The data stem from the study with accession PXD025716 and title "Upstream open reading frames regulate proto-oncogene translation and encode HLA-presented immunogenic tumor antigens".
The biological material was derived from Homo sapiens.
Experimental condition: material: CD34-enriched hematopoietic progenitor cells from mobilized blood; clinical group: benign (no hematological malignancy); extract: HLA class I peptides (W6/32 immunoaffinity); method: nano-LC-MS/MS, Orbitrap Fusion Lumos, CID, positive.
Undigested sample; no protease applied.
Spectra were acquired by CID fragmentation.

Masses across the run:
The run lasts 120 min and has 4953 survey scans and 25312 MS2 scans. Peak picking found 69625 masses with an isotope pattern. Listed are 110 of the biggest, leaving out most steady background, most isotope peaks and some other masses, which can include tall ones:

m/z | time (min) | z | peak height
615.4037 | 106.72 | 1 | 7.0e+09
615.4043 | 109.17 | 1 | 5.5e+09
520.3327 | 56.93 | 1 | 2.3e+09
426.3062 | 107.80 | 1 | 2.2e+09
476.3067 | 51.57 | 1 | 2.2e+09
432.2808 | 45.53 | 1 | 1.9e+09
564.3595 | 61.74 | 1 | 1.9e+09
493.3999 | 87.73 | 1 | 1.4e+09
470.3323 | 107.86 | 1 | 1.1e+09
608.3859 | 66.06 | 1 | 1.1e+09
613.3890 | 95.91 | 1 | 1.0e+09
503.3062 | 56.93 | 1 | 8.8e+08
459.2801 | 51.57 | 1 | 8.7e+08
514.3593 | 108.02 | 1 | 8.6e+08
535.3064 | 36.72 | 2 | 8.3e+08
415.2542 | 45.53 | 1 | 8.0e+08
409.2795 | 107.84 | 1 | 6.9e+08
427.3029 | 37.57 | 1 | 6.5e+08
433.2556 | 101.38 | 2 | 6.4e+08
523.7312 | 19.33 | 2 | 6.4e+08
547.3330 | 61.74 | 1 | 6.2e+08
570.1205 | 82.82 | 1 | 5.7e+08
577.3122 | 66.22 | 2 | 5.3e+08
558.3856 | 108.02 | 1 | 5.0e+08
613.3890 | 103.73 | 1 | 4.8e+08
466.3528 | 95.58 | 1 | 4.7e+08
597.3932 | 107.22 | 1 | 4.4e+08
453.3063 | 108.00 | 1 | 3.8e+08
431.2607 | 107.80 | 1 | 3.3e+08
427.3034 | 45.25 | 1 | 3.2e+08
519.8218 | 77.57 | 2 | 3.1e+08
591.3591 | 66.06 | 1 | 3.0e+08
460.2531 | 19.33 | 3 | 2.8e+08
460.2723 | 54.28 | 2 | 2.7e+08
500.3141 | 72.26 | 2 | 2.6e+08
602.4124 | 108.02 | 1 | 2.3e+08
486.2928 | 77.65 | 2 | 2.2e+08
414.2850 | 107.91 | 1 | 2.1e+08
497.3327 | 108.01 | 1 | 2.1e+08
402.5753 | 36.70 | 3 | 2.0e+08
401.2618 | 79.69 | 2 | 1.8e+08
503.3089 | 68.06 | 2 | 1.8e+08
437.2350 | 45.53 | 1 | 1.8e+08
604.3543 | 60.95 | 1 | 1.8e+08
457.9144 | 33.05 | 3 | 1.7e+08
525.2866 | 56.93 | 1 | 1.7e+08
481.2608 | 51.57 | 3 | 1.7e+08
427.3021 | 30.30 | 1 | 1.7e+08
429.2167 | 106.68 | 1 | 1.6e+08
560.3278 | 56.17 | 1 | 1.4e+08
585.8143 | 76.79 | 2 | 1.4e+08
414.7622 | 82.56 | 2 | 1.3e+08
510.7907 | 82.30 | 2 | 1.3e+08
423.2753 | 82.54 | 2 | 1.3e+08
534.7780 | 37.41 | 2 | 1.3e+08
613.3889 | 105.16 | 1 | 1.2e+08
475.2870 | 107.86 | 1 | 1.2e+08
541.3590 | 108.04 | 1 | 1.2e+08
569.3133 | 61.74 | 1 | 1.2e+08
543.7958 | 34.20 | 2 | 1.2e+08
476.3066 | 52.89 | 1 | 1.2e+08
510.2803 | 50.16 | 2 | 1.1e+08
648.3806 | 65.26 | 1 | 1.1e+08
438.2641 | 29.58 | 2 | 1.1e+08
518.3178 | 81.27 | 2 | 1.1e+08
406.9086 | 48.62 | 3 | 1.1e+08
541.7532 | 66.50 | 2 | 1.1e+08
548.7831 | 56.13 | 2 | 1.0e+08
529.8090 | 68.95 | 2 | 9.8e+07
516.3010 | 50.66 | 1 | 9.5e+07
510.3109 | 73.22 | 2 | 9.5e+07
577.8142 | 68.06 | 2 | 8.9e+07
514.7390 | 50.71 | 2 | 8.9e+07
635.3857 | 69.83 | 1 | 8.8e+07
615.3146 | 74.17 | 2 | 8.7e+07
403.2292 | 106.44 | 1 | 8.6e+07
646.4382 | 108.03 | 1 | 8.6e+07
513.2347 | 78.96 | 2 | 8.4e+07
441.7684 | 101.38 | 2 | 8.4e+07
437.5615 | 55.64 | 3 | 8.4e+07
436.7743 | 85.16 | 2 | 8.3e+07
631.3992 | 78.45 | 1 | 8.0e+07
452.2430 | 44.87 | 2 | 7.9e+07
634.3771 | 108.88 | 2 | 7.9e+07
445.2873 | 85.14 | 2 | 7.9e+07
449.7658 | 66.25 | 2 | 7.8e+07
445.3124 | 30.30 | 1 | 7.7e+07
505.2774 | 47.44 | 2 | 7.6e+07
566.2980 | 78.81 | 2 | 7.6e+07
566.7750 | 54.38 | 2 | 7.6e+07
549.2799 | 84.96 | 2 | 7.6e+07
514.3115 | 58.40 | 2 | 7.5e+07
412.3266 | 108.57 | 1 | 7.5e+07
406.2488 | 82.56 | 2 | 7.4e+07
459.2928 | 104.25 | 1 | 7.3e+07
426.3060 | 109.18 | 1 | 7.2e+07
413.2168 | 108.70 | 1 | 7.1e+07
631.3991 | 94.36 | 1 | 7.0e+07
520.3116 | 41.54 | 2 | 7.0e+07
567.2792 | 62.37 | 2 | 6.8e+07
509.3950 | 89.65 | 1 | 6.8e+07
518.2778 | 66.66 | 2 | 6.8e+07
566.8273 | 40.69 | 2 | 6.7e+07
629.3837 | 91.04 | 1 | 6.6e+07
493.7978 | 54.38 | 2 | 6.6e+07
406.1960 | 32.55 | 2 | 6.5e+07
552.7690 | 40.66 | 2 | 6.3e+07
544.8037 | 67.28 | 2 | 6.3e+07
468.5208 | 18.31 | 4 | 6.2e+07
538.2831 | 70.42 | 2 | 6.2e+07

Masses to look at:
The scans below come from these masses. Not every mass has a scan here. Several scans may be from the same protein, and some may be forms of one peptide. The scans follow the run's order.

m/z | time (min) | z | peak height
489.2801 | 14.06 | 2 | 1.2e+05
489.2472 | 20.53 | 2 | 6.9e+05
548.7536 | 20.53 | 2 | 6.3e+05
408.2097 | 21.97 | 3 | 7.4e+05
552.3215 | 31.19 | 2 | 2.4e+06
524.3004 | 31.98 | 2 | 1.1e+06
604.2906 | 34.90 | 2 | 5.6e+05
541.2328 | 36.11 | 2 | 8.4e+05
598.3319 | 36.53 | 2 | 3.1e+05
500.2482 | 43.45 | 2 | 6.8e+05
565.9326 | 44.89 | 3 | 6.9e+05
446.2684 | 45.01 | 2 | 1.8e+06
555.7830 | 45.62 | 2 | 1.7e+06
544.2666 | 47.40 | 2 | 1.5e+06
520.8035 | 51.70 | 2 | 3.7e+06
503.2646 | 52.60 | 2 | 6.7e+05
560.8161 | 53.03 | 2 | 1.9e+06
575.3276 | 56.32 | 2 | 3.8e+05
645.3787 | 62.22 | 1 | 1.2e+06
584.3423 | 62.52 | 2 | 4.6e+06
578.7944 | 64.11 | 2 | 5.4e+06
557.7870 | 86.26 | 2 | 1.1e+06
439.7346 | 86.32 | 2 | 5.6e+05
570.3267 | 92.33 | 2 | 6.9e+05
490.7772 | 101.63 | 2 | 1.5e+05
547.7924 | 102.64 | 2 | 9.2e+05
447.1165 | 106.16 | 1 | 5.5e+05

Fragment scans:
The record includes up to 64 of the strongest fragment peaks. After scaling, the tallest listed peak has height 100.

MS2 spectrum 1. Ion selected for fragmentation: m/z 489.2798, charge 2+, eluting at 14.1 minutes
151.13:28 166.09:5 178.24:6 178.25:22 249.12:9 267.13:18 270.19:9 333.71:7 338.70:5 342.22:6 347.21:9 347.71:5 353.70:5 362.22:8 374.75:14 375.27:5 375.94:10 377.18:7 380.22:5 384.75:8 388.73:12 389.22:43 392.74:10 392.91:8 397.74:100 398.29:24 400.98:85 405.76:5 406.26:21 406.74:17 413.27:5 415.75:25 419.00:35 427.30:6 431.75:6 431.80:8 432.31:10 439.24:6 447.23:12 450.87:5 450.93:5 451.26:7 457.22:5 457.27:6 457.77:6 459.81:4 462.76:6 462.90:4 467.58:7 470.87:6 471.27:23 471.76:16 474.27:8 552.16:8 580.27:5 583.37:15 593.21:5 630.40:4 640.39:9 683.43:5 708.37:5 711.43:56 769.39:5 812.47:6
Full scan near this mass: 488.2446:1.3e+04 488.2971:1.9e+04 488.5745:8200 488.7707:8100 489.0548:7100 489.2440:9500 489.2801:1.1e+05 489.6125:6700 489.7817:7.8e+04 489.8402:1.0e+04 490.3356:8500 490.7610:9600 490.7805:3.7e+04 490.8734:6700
First choice: RLKGQGATF (0.99)
Protein: Zinc finger protein 407 (ZNF407, Q9C0G0)
Explained peaks:
m/z 166.09: y1
m/z 249.12: y2-18
m/z 267.13: y2
m/z 270.19: b2
m/z 347.21: b7-18^2
m/z 347.71: b7-17^2
m/z 377.18: y4-18
m/z 397.74: b8-18^2
m/z 398.29: b3
m/z 406.74: b8^2
m/z 580.27: y6
m/z 583.37: b5
m/z 640.39: b6
m/z 683.43: a7
m/z 708.37: y7
m/z 711.43: b7
m/z 812.47: b8

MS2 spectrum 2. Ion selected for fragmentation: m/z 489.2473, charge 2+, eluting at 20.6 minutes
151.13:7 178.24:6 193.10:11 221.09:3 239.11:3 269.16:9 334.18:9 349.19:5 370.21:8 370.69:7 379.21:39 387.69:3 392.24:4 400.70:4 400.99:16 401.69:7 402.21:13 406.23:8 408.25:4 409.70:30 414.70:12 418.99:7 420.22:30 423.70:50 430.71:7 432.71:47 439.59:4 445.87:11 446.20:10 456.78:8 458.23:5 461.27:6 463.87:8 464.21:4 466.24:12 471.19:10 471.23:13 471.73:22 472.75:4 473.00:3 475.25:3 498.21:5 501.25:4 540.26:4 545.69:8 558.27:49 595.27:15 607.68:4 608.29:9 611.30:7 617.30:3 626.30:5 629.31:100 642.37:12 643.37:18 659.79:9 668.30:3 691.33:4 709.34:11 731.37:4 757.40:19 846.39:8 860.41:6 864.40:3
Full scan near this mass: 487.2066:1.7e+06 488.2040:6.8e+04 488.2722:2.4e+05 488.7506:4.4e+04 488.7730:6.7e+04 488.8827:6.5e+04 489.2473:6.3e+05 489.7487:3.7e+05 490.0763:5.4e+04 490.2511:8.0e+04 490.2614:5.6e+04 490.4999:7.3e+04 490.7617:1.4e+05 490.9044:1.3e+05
First choice: GYKAGMTHI (0.99)
Protein: Large ribosomal subunit protein uL3 (RPL3, P39023)
Explained peaks:
m/z 193.10: a2
m/z 221.09: b2
m/z 239.11: internal TH
m/z 269.16: y2
m/z 349.19: b3
m/z 370.21: y3
m/z 370.69: y7-17^2
m/z 379.21: y7^2
m/z 402.21: b4-18
m/z 414.70: b8-18^2
m/z 420.22: b4
m/z 423.70: b8^2
m/z 501.25: y4
m/z 540.26: y5-18
m/z 558.27: y5
m/z 608.29: b6
m/z 611.30: y6-18
m/z 629.31: y6
m/z 691.33: b7-18
m/z 709.34: b7
m/z 757.40: y7
m/z 846.39: b8

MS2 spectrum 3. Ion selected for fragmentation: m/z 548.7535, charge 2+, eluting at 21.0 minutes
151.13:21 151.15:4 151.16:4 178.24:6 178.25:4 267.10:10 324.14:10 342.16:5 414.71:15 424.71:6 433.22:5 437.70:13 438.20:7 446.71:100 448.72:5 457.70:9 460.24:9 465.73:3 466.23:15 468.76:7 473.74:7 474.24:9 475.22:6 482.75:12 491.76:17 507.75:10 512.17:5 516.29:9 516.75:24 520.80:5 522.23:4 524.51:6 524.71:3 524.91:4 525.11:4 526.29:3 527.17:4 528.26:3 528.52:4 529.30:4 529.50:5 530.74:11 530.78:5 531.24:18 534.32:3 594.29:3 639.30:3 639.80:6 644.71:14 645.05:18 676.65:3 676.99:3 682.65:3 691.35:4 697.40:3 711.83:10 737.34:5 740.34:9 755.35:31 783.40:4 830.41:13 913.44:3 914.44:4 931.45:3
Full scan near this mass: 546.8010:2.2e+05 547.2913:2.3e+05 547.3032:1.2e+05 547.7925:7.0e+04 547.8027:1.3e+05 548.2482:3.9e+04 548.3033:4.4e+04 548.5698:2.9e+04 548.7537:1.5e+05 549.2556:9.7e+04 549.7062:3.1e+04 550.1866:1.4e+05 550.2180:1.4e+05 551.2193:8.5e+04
First choice: FGHGRFQTM[Oxidation] (0.99)
Protein: Large ribosomal subunit protein uL3 (RPL3, P39023)
Explained peaks:
m/z 267.10: y2
m/z 324.14: b3-18
m/z 342.16: b3
m/z 414.71: y7-64^2
m/z 437.70: y7-18^2
m/z 438.20: y7-17^2
m/z 446.71: y7^2
m/z 466.23: b8^2
m/z 475.22: y8^2
m/z 516.75: precursor-64^2
m/z 691.35: y6-64
m/z 737.34: y6-18
m/z 755.35: y6
m/z 830.41: b7
m/z 913.44: b8-18
m/z 931.45: b8

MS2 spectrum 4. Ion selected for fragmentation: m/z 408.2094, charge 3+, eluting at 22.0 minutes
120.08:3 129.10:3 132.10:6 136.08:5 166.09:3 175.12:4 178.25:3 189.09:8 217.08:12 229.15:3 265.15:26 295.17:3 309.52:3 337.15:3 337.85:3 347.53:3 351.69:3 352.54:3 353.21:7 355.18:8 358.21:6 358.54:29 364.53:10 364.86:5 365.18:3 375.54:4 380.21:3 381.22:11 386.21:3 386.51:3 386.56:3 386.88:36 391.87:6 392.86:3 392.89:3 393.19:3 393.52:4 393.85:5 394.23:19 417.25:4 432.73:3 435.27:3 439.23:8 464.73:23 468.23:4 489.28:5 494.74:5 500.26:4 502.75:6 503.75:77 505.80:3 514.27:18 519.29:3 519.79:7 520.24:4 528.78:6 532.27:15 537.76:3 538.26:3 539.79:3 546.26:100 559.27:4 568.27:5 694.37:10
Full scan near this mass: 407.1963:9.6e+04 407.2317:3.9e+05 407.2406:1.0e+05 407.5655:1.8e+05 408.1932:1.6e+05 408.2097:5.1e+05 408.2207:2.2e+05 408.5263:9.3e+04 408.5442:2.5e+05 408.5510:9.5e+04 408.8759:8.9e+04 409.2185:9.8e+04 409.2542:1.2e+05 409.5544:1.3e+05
First choice: no confident match

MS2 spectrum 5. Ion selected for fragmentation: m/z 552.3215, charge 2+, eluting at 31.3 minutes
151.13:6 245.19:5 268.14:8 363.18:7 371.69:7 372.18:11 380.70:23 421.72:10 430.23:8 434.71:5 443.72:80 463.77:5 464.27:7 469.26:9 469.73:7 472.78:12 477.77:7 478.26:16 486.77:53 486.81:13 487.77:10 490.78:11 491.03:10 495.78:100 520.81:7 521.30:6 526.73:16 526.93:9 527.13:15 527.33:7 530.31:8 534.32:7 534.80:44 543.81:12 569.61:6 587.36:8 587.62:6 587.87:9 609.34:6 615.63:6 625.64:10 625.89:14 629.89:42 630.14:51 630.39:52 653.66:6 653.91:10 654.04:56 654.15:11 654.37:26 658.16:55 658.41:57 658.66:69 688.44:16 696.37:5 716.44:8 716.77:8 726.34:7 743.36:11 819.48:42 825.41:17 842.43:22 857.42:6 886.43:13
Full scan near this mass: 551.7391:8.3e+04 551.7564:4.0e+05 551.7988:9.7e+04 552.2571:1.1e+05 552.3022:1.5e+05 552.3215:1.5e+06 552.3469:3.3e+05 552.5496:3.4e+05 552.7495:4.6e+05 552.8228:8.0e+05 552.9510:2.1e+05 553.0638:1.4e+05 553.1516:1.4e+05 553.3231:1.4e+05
First choice: QRMSTRVLL (0.99)
Protein: Eukaryotic translation initiation factor 3 subunit A (EIF3A, Q14152)
Explained peaks:
m/z 245.19: y2
m/z 268.14: b2-17
m/z 371.69: b6-18^2
m/z 372.18: b6-17^2
m/z 380.70: b6^2
m/z 421.72: b7-17^2
m/z 430.23: b7^2
m/z 477.77: b8-18^2
m/z 478.26: b8-17^2
m/z 486.77: b8^2
m/z 543.81: precursor-17^2
m/z 688.44: y6
m/z 743.36: b6-17
m/z 819.48: y7
m/z 842.43: b7-17

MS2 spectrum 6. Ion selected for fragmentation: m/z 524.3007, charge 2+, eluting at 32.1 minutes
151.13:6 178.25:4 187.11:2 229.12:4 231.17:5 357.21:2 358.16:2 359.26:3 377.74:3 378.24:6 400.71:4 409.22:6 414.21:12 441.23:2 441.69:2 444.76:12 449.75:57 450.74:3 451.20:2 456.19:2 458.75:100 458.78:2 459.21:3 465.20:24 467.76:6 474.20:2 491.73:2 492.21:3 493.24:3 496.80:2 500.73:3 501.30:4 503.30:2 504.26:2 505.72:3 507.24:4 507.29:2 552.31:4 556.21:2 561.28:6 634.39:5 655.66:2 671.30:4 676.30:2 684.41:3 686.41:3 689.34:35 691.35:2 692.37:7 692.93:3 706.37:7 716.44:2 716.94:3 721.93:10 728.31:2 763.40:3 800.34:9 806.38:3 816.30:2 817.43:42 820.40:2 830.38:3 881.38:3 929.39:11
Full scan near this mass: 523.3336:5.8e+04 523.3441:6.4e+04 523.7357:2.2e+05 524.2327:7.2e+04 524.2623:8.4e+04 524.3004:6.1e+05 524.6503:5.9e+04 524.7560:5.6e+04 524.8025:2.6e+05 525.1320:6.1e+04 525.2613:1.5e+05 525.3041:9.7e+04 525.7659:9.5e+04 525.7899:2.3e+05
First choice: ARADFQKVL (0.99)
Protein: Peptidyl-prolyl cis-trans isomerase FKBP4 (FKBP4, Q02790)
Explained peaks:
m/z 231.17: y2
m/z 359.26: y3
m/z 400.71: b7-17^2
m/z 409.22: b7^2
m/z 414.21: b4
m/z 449.75: b8-18^2
m/z 458.75: b8^2
m/z 503.30: internal FQKV
m/z 561.28: b5
m/z 634.39: y5
m/z 689.34: b6
m/z 817.43: b7

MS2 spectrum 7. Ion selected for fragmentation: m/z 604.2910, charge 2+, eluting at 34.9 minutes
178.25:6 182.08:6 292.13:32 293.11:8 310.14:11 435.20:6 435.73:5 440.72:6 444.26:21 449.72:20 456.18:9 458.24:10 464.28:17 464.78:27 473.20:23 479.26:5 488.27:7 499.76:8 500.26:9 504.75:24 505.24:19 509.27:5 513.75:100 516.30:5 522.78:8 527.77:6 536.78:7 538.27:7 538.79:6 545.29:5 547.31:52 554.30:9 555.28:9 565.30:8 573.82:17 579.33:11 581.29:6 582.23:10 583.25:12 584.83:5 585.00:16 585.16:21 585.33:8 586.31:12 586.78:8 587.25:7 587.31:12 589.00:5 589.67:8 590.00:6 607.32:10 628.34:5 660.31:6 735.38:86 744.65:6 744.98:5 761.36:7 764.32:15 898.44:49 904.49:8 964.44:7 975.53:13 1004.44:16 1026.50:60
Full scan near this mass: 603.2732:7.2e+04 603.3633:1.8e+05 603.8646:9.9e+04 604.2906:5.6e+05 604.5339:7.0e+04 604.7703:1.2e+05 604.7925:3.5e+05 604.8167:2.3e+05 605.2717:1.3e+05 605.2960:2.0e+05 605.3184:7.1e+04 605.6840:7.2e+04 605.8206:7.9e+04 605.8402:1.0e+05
First choice: SRTVYQYQY (0.99)
Protein: Receptor-type tyrosine-protein phosphatase C (PTPRC, P08575)
Explained peaks:
m/z 182.08: y1
m/z 292.13: y2-18
m/z 293.11: y2-17
m/z 310.14: y2
m/z 440.72: b7-18^2
m/z 444.26: b4
m/z 449.72: b7^2
m/z 456.18: y3-17
m/z 473.20: y3
m/z 504.75: b8-18^2
m/z 505.24: b8-17^2
m/z 513.75: b8^2
m/z 579.33: a5
m/z 583.25: y4-18
m/z 607.32: b5
m/z 735.38: b6
m/z 764.32: y5
m/z 898.44: b7
m/z 964.44: y7
m/z 1026.50: b8
Looks chimeric with: DIRKDLYANT, 2+, precursor 604.82. Ions: y5 581.29, b5 628.34, b7 904.49, b8 975.53

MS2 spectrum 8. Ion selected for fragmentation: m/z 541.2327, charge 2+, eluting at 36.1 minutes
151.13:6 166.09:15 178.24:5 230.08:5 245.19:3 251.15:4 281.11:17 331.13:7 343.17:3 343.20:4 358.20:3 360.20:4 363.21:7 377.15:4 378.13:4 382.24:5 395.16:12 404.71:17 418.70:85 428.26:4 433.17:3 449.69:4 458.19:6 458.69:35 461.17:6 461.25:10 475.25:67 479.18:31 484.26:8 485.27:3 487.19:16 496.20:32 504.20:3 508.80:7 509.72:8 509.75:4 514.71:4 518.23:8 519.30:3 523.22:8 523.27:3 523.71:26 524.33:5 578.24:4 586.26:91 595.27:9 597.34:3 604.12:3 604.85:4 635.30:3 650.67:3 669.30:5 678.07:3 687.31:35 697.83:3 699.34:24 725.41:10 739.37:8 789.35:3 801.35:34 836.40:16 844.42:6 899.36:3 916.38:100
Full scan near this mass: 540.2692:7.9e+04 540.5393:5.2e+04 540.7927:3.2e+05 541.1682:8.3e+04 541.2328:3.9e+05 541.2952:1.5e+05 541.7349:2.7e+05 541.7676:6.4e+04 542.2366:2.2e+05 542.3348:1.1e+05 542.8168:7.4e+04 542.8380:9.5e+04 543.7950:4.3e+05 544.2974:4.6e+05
First choice: HYGEVTNDF (0.99)
Protein: Large ribosomal subunit protein uL3 (RPL3, P39023)
Explained peaks:
m/z 166.09: y1
m/z 230.08: internal ND
m/z 281.11: y2
m/z 331.13: internal TND
m/z 377.15: y3-18
m/z 378.13: y3-17
m/z 395.16: y3
m/z 449.69: b8-18^2
m/z 458.69: b8^2
m/z 479.18: y4-17
m/z 487.19: b4
m/z 496.20: y4
m/z 578.24: y5-17
m/z 586.26: b5
m/z 595.27: y5
m/z 669.30: b6-18
m/z 687.31: b6
m/z 801.35: b7
m/z 899.36: b8-17
m/z 916.38: b8

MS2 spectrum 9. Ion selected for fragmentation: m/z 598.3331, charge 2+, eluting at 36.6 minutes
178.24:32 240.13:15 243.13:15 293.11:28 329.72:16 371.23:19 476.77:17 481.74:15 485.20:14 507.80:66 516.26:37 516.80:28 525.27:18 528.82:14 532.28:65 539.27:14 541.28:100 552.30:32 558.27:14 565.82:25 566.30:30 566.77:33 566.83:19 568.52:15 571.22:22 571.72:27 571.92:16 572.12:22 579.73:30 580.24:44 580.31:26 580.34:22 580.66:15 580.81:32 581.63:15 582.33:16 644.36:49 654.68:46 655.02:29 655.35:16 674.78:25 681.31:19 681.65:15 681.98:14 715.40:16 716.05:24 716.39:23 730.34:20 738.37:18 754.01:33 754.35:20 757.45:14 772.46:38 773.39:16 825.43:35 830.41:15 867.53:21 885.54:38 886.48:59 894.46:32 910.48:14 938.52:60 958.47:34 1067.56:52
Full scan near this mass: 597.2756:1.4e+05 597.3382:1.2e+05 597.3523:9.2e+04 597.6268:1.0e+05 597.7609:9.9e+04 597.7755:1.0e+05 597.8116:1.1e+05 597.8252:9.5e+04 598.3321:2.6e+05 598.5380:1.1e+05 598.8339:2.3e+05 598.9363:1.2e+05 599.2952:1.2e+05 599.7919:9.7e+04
First choice: KELSSVKLEY (0.99)
Protein: Kinesin-like protein KIF15 (KIF15, Q9NS87)
Explained peaks:
m/z 240.13: b2-18
m/z 293.11: y2-18
m/z 371.23: b3
m/z 507.80: b9^2
m/z 552.30: y4
m/z 644.36: b6
m/z 772.46: b7
m/z 825.43: y7
m/z 867.53: b8-18
m/z 885.54: b8
m/z 938.52: y8
m/z 1067.56: y9

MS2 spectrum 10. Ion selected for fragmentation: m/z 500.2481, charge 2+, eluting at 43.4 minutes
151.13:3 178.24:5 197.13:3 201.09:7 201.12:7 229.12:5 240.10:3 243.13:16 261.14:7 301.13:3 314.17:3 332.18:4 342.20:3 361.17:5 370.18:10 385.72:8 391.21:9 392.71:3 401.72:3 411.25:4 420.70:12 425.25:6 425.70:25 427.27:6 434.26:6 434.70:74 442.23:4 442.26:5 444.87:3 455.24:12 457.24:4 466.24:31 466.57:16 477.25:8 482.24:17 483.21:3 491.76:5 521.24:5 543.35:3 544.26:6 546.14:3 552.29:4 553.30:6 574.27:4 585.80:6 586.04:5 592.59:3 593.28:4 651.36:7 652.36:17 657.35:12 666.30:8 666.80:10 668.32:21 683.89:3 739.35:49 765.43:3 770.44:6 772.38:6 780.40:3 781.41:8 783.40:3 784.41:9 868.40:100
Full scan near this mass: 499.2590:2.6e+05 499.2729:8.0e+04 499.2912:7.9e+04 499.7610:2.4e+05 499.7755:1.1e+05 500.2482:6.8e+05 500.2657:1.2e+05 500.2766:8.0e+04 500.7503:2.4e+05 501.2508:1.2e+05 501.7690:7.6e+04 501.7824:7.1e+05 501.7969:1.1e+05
First choice: RYGGSFAEL (0.99)
Protein: Lysine-specific demethylase 6B (KDM6B, O15054)
Explained peaks:
m/z 201.09: internal AE
m/z 243.13: y2-18
m/z 261.14: y2
m/z 314.17: y3-18
m/z 332.18: y3
m/z 361.17: b7-18^2
m/z 370.18: b7^2
m/z 425.70: b8-18^2
m/z 434.70: b8^2
m/z 521.24: b5
m/z 668.32: b6
m/z 739.35: b7
m/z 868.40: b8

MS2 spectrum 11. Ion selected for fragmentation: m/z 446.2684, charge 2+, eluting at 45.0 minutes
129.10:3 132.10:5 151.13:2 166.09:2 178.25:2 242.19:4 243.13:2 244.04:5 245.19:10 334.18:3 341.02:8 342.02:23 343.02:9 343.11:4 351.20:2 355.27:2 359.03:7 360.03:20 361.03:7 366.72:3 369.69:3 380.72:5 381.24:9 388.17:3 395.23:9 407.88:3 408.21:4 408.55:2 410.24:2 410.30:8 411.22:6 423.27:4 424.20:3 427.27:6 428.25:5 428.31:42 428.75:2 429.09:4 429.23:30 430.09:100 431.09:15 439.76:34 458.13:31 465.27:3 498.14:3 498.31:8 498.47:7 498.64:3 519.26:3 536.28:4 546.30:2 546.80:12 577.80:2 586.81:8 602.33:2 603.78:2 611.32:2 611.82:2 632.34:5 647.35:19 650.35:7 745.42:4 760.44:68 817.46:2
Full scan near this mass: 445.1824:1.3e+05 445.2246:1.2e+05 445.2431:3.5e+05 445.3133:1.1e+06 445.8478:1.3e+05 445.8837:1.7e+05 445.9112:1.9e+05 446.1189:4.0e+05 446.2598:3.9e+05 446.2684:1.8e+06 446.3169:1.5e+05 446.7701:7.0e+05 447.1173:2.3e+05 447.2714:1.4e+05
First choice: KIGQGYLI (0.98)
Protein: Large ribosomal subunit protein uL3 (RPL3, P39023)
Explained peaks:
m/z 132.10: y1
m/z 242.19: b2
m/z 245.19: y2
m/z 334.18: internal GYL
m/z 380.72: b7^2
m/z 410.24: b4-17
m/z 427.27: b4
m/z 465.27: y4
m/z 647.35: b6
m/z 650.35: y6
m/z 760.44: b7

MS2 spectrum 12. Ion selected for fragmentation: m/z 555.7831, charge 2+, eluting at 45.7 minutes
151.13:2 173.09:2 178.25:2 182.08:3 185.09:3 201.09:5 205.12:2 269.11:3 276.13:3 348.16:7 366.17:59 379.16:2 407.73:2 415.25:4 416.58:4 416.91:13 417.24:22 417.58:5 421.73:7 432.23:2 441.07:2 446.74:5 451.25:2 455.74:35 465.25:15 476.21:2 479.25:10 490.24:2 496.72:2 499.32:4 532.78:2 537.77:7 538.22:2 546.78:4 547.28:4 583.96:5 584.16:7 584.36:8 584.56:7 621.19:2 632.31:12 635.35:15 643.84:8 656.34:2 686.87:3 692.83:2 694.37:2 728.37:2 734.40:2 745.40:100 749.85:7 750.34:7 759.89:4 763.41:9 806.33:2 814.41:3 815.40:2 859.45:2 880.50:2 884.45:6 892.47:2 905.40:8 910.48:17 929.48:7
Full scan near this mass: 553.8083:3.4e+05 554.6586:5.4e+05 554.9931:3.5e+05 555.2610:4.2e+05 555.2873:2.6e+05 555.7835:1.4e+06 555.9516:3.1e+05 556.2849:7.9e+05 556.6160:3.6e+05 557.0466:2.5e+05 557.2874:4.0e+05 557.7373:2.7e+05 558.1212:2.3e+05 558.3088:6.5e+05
First choice: AEFQRLPSY (0.99)
Protein: Receptor-type tyrosine-protein phosphatase C (PTPRC, P08575)
Explained peaks:
m/z 173.09: a2
m/z 182.08: y1
m/z 185.09: internal PS
m/z 201.09: b2
m/z 269.11: y2
m/z 276.13: internal FQ
m/z 348.16: b3
m/z 366.17: y3
m/z 421.73: b7^2
m/z 432.23: internal FQR
m/z 446.74: y7-18^2
m/z 455.74: y7^2
m/z 465.25: b8^2
m/z 476.21: b4
m/z 479.25: y4
m/z 546.78: precursor-18^2
m/z 547.28: precursor-18^2 isotope
m/z 632.31: b5
m/z 635.35: y5
m/z 728.37: b6-17
m/z 745.40: b6
m/z 763.41: y6
m/z 892.47: y7-18
m/z 910.48: y7
m/z 929.48: b8

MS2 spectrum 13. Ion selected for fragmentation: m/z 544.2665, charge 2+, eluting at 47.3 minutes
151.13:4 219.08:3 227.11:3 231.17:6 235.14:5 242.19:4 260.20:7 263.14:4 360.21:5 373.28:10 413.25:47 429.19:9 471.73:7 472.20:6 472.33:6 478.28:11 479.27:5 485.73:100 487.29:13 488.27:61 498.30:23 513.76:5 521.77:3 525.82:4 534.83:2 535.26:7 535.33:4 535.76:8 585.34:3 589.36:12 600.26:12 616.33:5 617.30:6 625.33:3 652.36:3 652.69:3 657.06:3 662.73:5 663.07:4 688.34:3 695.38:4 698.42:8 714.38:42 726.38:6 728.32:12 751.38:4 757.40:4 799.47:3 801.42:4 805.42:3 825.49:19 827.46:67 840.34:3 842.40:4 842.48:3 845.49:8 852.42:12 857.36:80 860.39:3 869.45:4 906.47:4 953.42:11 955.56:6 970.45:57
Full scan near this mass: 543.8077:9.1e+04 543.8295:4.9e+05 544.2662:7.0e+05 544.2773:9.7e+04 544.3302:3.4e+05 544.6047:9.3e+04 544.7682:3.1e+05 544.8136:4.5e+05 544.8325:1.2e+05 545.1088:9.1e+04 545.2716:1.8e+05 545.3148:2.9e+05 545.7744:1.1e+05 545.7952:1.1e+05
First choice: NLDEQQELV (0.99)
Protein: Receptor-type tyrosine-protein phosphatase C (PTPRC, P08575)
Explained peaks:
m/z 231.17: y2
m/z 360.21: y3
m/z 472.20: b4
m/z 488.27: y4
m/z 535.26: precursor-18^2
m/z 535.76: precursor-18^2 isotope
m/z 600.26: b5
m/z 616.33: y5
m/z 728.32: b6
m/z 840.34: b7-17
m/z 842.40: y7-18
m/z 857.36: b7
m/z 860.39: y7
m/z 953.42: b8-17
m/z 970.45: b8
Looks chimeric with: SRFPEALRL, 2+, precursor 544.81. Ions: y4 472.33, b5 617.30, b6 688.34, y6 698.42, b7 801.42, y7 845.49

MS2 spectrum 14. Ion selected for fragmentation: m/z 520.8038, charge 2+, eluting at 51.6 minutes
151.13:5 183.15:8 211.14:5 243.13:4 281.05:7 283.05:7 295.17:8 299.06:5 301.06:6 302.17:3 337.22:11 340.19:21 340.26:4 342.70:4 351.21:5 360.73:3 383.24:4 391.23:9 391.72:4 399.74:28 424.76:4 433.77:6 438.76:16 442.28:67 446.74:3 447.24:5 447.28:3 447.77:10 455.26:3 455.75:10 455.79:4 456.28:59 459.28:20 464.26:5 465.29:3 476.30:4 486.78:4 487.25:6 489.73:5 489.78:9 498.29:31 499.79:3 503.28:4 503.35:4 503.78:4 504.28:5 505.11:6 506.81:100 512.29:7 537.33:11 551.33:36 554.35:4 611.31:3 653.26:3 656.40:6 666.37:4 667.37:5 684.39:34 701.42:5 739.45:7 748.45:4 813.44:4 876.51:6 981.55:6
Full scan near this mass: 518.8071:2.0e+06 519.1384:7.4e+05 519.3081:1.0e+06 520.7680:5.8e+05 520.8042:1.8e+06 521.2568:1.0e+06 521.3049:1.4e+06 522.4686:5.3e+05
First choice: unassigned

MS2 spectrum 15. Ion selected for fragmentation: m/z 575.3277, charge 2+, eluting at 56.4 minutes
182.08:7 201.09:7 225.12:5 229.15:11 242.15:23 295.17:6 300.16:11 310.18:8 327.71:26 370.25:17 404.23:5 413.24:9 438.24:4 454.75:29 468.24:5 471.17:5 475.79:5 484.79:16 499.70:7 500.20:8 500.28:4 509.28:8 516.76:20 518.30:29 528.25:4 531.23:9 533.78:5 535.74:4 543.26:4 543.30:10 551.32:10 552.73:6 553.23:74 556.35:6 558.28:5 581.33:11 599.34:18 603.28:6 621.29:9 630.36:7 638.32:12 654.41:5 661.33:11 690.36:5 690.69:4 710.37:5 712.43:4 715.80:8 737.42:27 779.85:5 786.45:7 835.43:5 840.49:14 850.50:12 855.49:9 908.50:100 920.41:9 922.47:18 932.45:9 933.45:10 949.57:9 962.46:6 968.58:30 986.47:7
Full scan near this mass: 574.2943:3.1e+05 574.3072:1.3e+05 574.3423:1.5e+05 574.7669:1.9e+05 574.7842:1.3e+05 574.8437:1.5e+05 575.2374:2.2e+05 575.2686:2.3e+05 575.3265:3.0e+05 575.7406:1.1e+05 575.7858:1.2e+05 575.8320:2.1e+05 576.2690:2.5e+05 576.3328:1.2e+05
First choice: AEVISVLQKY (0.99)
Protein: RecQ-like DNA helicase BLM (BLM, P54132)
Explained peaks:
m/z 182.08: y1
m/z 201.09: b2
m/z 300.16: b3
m/z 310.18: y2
m/z 370.25: internal LQK
m/z 413.24: b4
m/z 438.24: y3
m/z 475.79: b9-18^2
m/z 484.79: b9^2
m/z 551.32: y4
m/z 581.33: b6-18
m/z 599.34: b6
m/z 712.43: b7
m/z 737.42: y6
m/z 840.49: b8
m/z 850.50: y7
m/z 949.57: y8
m/z 968.58: b9

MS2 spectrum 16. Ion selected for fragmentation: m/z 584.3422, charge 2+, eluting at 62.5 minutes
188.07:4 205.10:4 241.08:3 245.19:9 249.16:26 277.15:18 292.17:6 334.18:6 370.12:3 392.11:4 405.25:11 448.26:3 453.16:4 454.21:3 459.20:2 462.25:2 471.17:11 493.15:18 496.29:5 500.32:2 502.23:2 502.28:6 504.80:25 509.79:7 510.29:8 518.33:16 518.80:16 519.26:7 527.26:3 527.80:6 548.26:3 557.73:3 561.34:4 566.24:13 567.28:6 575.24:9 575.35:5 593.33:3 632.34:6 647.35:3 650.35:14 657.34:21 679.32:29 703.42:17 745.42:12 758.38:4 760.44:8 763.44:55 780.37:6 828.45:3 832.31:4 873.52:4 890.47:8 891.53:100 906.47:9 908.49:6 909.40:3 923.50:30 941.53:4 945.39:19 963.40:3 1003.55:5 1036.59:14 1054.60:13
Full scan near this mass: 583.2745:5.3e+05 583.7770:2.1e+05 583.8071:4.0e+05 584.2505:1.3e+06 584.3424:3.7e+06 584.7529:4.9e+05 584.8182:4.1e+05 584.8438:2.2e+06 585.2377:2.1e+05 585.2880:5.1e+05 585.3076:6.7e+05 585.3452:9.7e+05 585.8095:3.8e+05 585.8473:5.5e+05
Relative to scan 11, this peptide measures about 276.15 Da heavier. Shared peaks include scan 11's y2 and y6. Shifted by that mass, divided by the ion's charge: scan 11's b2 to 518.33 (b4 here), b4 to 703.42 (b6 here), b6 to 923.50 (b8 here), b7 to 1036.59 (b9 here), b7^2 to 518.80 (b9^2 here).
First choice: IYKIGQGYLI (0.99)
Protein: Large ribosomal subunit protein uL3 (RPL3, P39023)
Explained peaks:
m/z 245.19: y2
m/z 249.16: a2
m/z 277.15: b2
m/z 292.17: internal YK
m/z 334.18: internal GYL
m/z 405.25: b3
m/z 462.25: b8^2
m/z 500.32: b4-18
m/z 509.79: b9-18^2
m/z 510.29: b9-17^2
m/z 518.33: b4
m/z 518.80: b9^2
m/z 527.80: y9^2
m/z 593.33: y5
m/z 650.35: y6
m/z 703.42: b6
m/z 760.44: b7
m/z 763.44: y7
m/z 891.53: y8
m/z 906.47: b8-17
m/z 923.50: b8
m/z 1036.59: b9
m/z 1054.60: y9

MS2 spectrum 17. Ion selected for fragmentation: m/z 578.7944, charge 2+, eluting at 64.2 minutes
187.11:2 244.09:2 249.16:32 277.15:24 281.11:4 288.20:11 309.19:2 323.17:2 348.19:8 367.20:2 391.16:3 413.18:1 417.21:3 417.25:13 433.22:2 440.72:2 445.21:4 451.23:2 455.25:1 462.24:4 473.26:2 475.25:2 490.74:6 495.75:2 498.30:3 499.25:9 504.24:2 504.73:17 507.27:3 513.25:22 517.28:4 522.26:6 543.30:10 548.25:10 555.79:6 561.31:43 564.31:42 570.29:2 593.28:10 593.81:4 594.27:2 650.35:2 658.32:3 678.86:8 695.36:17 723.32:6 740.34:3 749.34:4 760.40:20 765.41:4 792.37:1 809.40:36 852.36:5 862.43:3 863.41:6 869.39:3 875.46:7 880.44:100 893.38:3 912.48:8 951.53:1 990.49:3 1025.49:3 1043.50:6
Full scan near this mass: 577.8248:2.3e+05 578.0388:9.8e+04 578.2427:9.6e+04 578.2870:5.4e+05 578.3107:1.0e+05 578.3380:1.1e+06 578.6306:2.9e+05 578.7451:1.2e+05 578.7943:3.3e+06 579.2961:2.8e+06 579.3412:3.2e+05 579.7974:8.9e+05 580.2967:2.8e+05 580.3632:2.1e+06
First choice: LYANMFERL (0.99)
Protein: Peptidyl-prolyl cis-trans isomerase FKBP4 (FKBP4, Q02790)
Explained peaks:
m/z 249.16: a2
m/z 277.15: b2
m/z 288.20: y2
m/z 348.19: b3
m/z 417.25: y3
m/z 433.22: internal FER
m/z 440.72: y7^2
m/z 445.21: b4-17
m/z 462.24: b4
m/z 504.24: b8-18^2
m/z 504.73: b8-17^2
m/z 513.25: b8^2
m/z 522.26: y8^2
m/z 564.31: y4
m/z 570.29: precursor-17^2
m/z 593.28: b5
m/z 695.36: y5
m/z 723.32: b6-17
m/z 740.34: b6
m/z 792.37: y6-17
m/z 809.40: y6
m/z 852.36: b7-17
m/z 862.43: y7-18
m/z 863.41: y7-17
m/z 869.39: b7
m/z 880.44: y7
m/z 1025.49: b8
m/z 1043.50: y8

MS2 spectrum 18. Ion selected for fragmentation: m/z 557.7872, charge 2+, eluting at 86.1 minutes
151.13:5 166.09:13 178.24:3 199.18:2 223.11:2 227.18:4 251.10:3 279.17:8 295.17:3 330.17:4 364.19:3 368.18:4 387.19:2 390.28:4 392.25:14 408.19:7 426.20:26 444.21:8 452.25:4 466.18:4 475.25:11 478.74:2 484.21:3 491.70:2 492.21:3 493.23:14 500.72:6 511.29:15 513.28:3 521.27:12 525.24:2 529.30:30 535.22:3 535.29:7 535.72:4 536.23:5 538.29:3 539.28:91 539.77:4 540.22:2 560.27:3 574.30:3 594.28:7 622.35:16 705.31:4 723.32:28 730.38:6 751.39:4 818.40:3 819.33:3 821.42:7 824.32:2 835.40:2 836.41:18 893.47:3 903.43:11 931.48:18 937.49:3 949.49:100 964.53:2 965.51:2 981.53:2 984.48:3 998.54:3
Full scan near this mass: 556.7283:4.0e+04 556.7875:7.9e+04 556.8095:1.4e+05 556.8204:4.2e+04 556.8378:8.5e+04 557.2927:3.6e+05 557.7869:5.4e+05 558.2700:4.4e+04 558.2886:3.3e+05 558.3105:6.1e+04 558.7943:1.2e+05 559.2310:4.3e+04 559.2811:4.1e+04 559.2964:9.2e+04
First choice: SYIETELIF (0.99)
Protein: Clathrin heavy chain 2 (CLTCL1, P53675)
Explained peaks:
m/z 166.09: y1
m/z 199.18: internal LI-28
m/z 223.11: a2
m/z 227.18: internal LI
m/z 251.10: b2
m/z 279.17: y2
m/z 364.19: b3
m/z 392.25: y3
m/z 493.23: b4
m/z 594.28: b5
m/z 622.35: y5
m/z 705.31: b6-18
m/z 723.32: b6
m/z 751.39: y6
m/z 836.41: b7
m/z 931.48: b8-18
m/z 949.49: b8

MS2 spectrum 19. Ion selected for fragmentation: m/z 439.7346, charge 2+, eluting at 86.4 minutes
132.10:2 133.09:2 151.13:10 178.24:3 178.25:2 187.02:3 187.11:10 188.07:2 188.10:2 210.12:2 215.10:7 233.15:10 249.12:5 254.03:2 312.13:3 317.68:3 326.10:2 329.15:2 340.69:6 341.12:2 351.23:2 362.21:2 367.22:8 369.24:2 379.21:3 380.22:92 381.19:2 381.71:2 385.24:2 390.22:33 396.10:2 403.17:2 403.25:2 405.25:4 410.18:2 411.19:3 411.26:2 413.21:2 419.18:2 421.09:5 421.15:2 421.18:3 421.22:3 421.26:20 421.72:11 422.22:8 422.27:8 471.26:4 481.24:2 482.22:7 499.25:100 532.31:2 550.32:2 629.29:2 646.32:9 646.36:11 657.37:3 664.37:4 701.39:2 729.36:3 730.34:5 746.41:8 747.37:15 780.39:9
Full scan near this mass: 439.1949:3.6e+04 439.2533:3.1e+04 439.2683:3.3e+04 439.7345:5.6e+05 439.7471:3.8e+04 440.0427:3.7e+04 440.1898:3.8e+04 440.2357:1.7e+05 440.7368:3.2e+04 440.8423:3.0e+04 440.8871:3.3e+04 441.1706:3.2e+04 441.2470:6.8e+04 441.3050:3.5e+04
First choice: DVNGLFTL (0.99)
Protein: Ras suppressor protein 1 (RSU1, Q15404)
Explained peaks:
m/z 132.10: y1
m/z 187.11: a2
m/z 215.10: b2
m/z 233.15: y2
m/z 249.12: internal FT
m/z 329.15: b3
m/z 362.21: y3-18
m/z 380.22: y3
m/z 471.26: a5
m/z 481.24: b5-18
m/z 482.22: b5-17
m/z 499.25: b5
m/z 532.31: y5-18
m/z 550.32: y5
m/z 629.29: b6-17
m/z 646.32: b6
m/z 646.36: y6-18
m/z 664.37: y6
m/z 729.36: b7-18
m/z 730.34: b7-17
m/z 746.41: y7-17
m/z 747.37: b7

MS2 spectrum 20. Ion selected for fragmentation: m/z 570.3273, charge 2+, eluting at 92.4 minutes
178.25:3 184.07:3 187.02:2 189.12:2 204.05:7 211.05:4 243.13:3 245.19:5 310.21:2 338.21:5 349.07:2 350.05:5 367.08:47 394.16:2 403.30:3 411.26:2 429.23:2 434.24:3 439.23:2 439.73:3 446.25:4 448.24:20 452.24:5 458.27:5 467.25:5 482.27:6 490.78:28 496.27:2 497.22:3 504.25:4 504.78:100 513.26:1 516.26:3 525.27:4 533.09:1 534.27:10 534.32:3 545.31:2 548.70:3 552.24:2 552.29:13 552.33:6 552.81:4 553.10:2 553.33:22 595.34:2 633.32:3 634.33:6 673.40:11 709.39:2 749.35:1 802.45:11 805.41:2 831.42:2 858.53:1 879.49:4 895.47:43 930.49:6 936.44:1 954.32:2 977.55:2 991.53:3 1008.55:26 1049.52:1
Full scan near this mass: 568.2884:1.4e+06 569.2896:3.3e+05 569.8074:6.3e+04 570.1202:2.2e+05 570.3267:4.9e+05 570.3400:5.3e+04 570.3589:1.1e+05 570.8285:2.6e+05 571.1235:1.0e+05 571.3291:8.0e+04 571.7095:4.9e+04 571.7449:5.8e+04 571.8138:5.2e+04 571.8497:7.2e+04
First choice: [Gln->pyro-Glu]-QLIEKNWLL (0.99)
Protein: Kinesin-like protein KIF15 (KIF15, Q9NS87)
Explained peaks:
m/z 243.13: internal IE
m/z 245.19: y2
m/z 310.21: a3
m/z 338.21: b3
m/z 429.23: internal KNW
m/z 439.23: b7-18^2
m/z 448.24: b7^2
m/z 458.27: y7^2
m/z 467.25: b4
m/z 496.27: b8-17^2
m/z 504.78: b8^2
m/z 545.31: y4
m/z 595.34: b5
m/z 673.40: y5
m/z 709.39: b6
m/z 802.45: y6
m/z 895.47: b7
m/z 991.53: b8-17
m/z 1008.55: b8

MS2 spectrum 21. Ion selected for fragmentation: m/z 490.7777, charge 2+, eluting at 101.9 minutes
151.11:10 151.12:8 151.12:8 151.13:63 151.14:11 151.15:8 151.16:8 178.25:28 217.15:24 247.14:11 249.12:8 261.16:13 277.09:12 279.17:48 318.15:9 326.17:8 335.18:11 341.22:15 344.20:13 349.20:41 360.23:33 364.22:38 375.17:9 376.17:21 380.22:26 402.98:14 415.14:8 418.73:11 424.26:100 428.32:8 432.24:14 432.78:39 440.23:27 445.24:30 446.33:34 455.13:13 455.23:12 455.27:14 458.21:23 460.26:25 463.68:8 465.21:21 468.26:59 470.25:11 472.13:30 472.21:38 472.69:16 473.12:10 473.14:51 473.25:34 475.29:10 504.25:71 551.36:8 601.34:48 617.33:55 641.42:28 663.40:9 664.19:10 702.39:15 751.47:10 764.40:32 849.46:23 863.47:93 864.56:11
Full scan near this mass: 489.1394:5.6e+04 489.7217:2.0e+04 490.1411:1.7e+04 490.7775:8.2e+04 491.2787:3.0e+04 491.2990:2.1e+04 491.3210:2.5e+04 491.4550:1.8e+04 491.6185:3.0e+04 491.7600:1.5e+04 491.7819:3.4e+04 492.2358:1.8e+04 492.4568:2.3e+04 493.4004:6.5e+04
First choice: GM[Oxidation]IGLLTFI (0.85)
Protein: CCR4-NOT transcription complex subunit 2 (CNOT2, Q9NZN8)
Explained peaks:
m/z 261.16: y2-18
m/z 279.17: y2
m/z 318.15: b3
m/z 375.17: b4
m/z 380.22: y3
m/z 424.26: b5-64
m/z 470.25: b5-18
m/z 475.29: y4-18
m/z 601.34: b6
m/z 663.40: y6
m/z 702.39: b7
m/z 849.46: b8

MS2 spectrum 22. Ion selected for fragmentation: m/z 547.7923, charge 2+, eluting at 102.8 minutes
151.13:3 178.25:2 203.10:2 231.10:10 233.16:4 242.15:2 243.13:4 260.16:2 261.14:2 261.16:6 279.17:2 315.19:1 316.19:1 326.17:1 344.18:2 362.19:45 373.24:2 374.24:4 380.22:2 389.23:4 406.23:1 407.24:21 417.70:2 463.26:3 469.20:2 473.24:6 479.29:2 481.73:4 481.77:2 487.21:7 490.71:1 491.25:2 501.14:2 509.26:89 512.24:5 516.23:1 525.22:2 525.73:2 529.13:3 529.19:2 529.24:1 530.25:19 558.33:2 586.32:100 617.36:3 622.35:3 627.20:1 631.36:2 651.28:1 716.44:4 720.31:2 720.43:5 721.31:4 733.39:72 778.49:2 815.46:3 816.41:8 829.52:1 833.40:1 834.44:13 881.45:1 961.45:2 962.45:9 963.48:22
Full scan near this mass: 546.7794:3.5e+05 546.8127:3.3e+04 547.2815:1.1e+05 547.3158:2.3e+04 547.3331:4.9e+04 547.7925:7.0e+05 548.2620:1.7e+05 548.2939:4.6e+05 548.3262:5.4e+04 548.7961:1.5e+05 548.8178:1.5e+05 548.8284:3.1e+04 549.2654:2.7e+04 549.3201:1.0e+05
First choice: FLPDIFTEL (0.99)
Protein: Toll-like receptor 4 (TLR4, O00206)
Explained peaks:
m/z 203.10: internal TE-28
m/z 231.10: internal TE
m/z 233.16: a2
m/z 243.13: y2-18
m/z 261.14: y2
m/z 261.16: b2
m/z 326.17: internal LPD
m/z 344.18: y3-18
m/z 362.19: y3
m/z 473.24: b4
m/z 491.25: y4-18
m/z 509.26: y4
m/z 558.33: a5
m/z 586.32: b5
m/z 622.35: y5
m/z 733.39: b6
m/z 816.41: y7-18
m/z 834.44: b7
m/z 963.48: b8

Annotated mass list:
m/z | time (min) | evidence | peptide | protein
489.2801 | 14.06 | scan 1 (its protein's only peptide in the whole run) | RLKGQGATF | ZNF407 (rests on one peptide)
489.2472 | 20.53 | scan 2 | GYKAGMTHI | RPL3
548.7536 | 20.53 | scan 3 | FGHGRFQTM[Oxidation] | RPL3
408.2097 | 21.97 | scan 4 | unknown | -
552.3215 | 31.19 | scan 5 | QRMSTRVLL | EIF3A
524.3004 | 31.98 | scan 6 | ARADFQKVL | FKBP4
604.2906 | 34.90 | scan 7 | SRTVYQYQY | PTPRC
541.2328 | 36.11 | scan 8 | HYGEVTNDF | RPL3
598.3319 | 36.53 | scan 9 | KELSSVKLEY | KIF15
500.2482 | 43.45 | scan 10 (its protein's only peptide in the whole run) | RYGGSFAEL | KDM6B (rests on one peptide)
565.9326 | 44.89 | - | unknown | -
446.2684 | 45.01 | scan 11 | KIGQGYLI | RPL3
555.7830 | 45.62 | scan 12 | AEFQRLPSY | PTPRC
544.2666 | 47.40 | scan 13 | NLDEQQELV | PTPRC
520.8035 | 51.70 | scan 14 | unknown | -
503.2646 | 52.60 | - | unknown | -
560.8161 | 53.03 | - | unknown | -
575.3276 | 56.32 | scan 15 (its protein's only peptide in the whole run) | AEVISVLQKY | BLM (rests on one peptide)
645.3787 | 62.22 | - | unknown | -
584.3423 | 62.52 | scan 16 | IYKIGQGYLI | RPL3
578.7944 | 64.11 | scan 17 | LYANMFERL | FKBP4
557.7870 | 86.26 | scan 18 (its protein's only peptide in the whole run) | SYIETELIF | CLTCL1 (rests on one peptide)
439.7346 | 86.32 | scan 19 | DVNGLFTL | RSU1
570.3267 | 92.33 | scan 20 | [Gln->pyro-Glu]-QLIEKNWLL | KIF15
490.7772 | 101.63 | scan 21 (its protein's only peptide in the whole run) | GM[Oxidation]IGLLTFI | CNOT2 (rests on one peptide)
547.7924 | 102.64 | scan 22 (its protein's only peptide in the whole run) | FLPDIFTEL | TLR4 (rests on one peptide)
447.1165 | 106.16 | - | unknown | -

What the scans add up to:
- Scans 2, 3, 8, 11 and 16: 5 peptides of Large ribosomal subunit protein uL3 (RPL3, P39023). These scans cover residues 48-56, 284-293, 322-330 and 374-382 of its 403 residues.
- Scans 6 and 17: 2 peptides of Peptidyl-prolyl cis-trans isomerase FKBP4 (FKBP4, Q02790). These scans cover residues 372-380 and 410-418 of its 459 residues.
- Scans 7, 12 and 13: 3 peptides of Receptor-type tyrosine-protein phosphatase C (PTPRC, P08575). These scans cover residues 611-619, 946-954 and 1114-1122 of its 1306 residues.
- Scans 9 and 20: 2 peptides of Kinesin-like protein KIF15 (KIF15, Q9NS87). These scans cover residues 812-821 and 1210-1218 of its 1388 residues.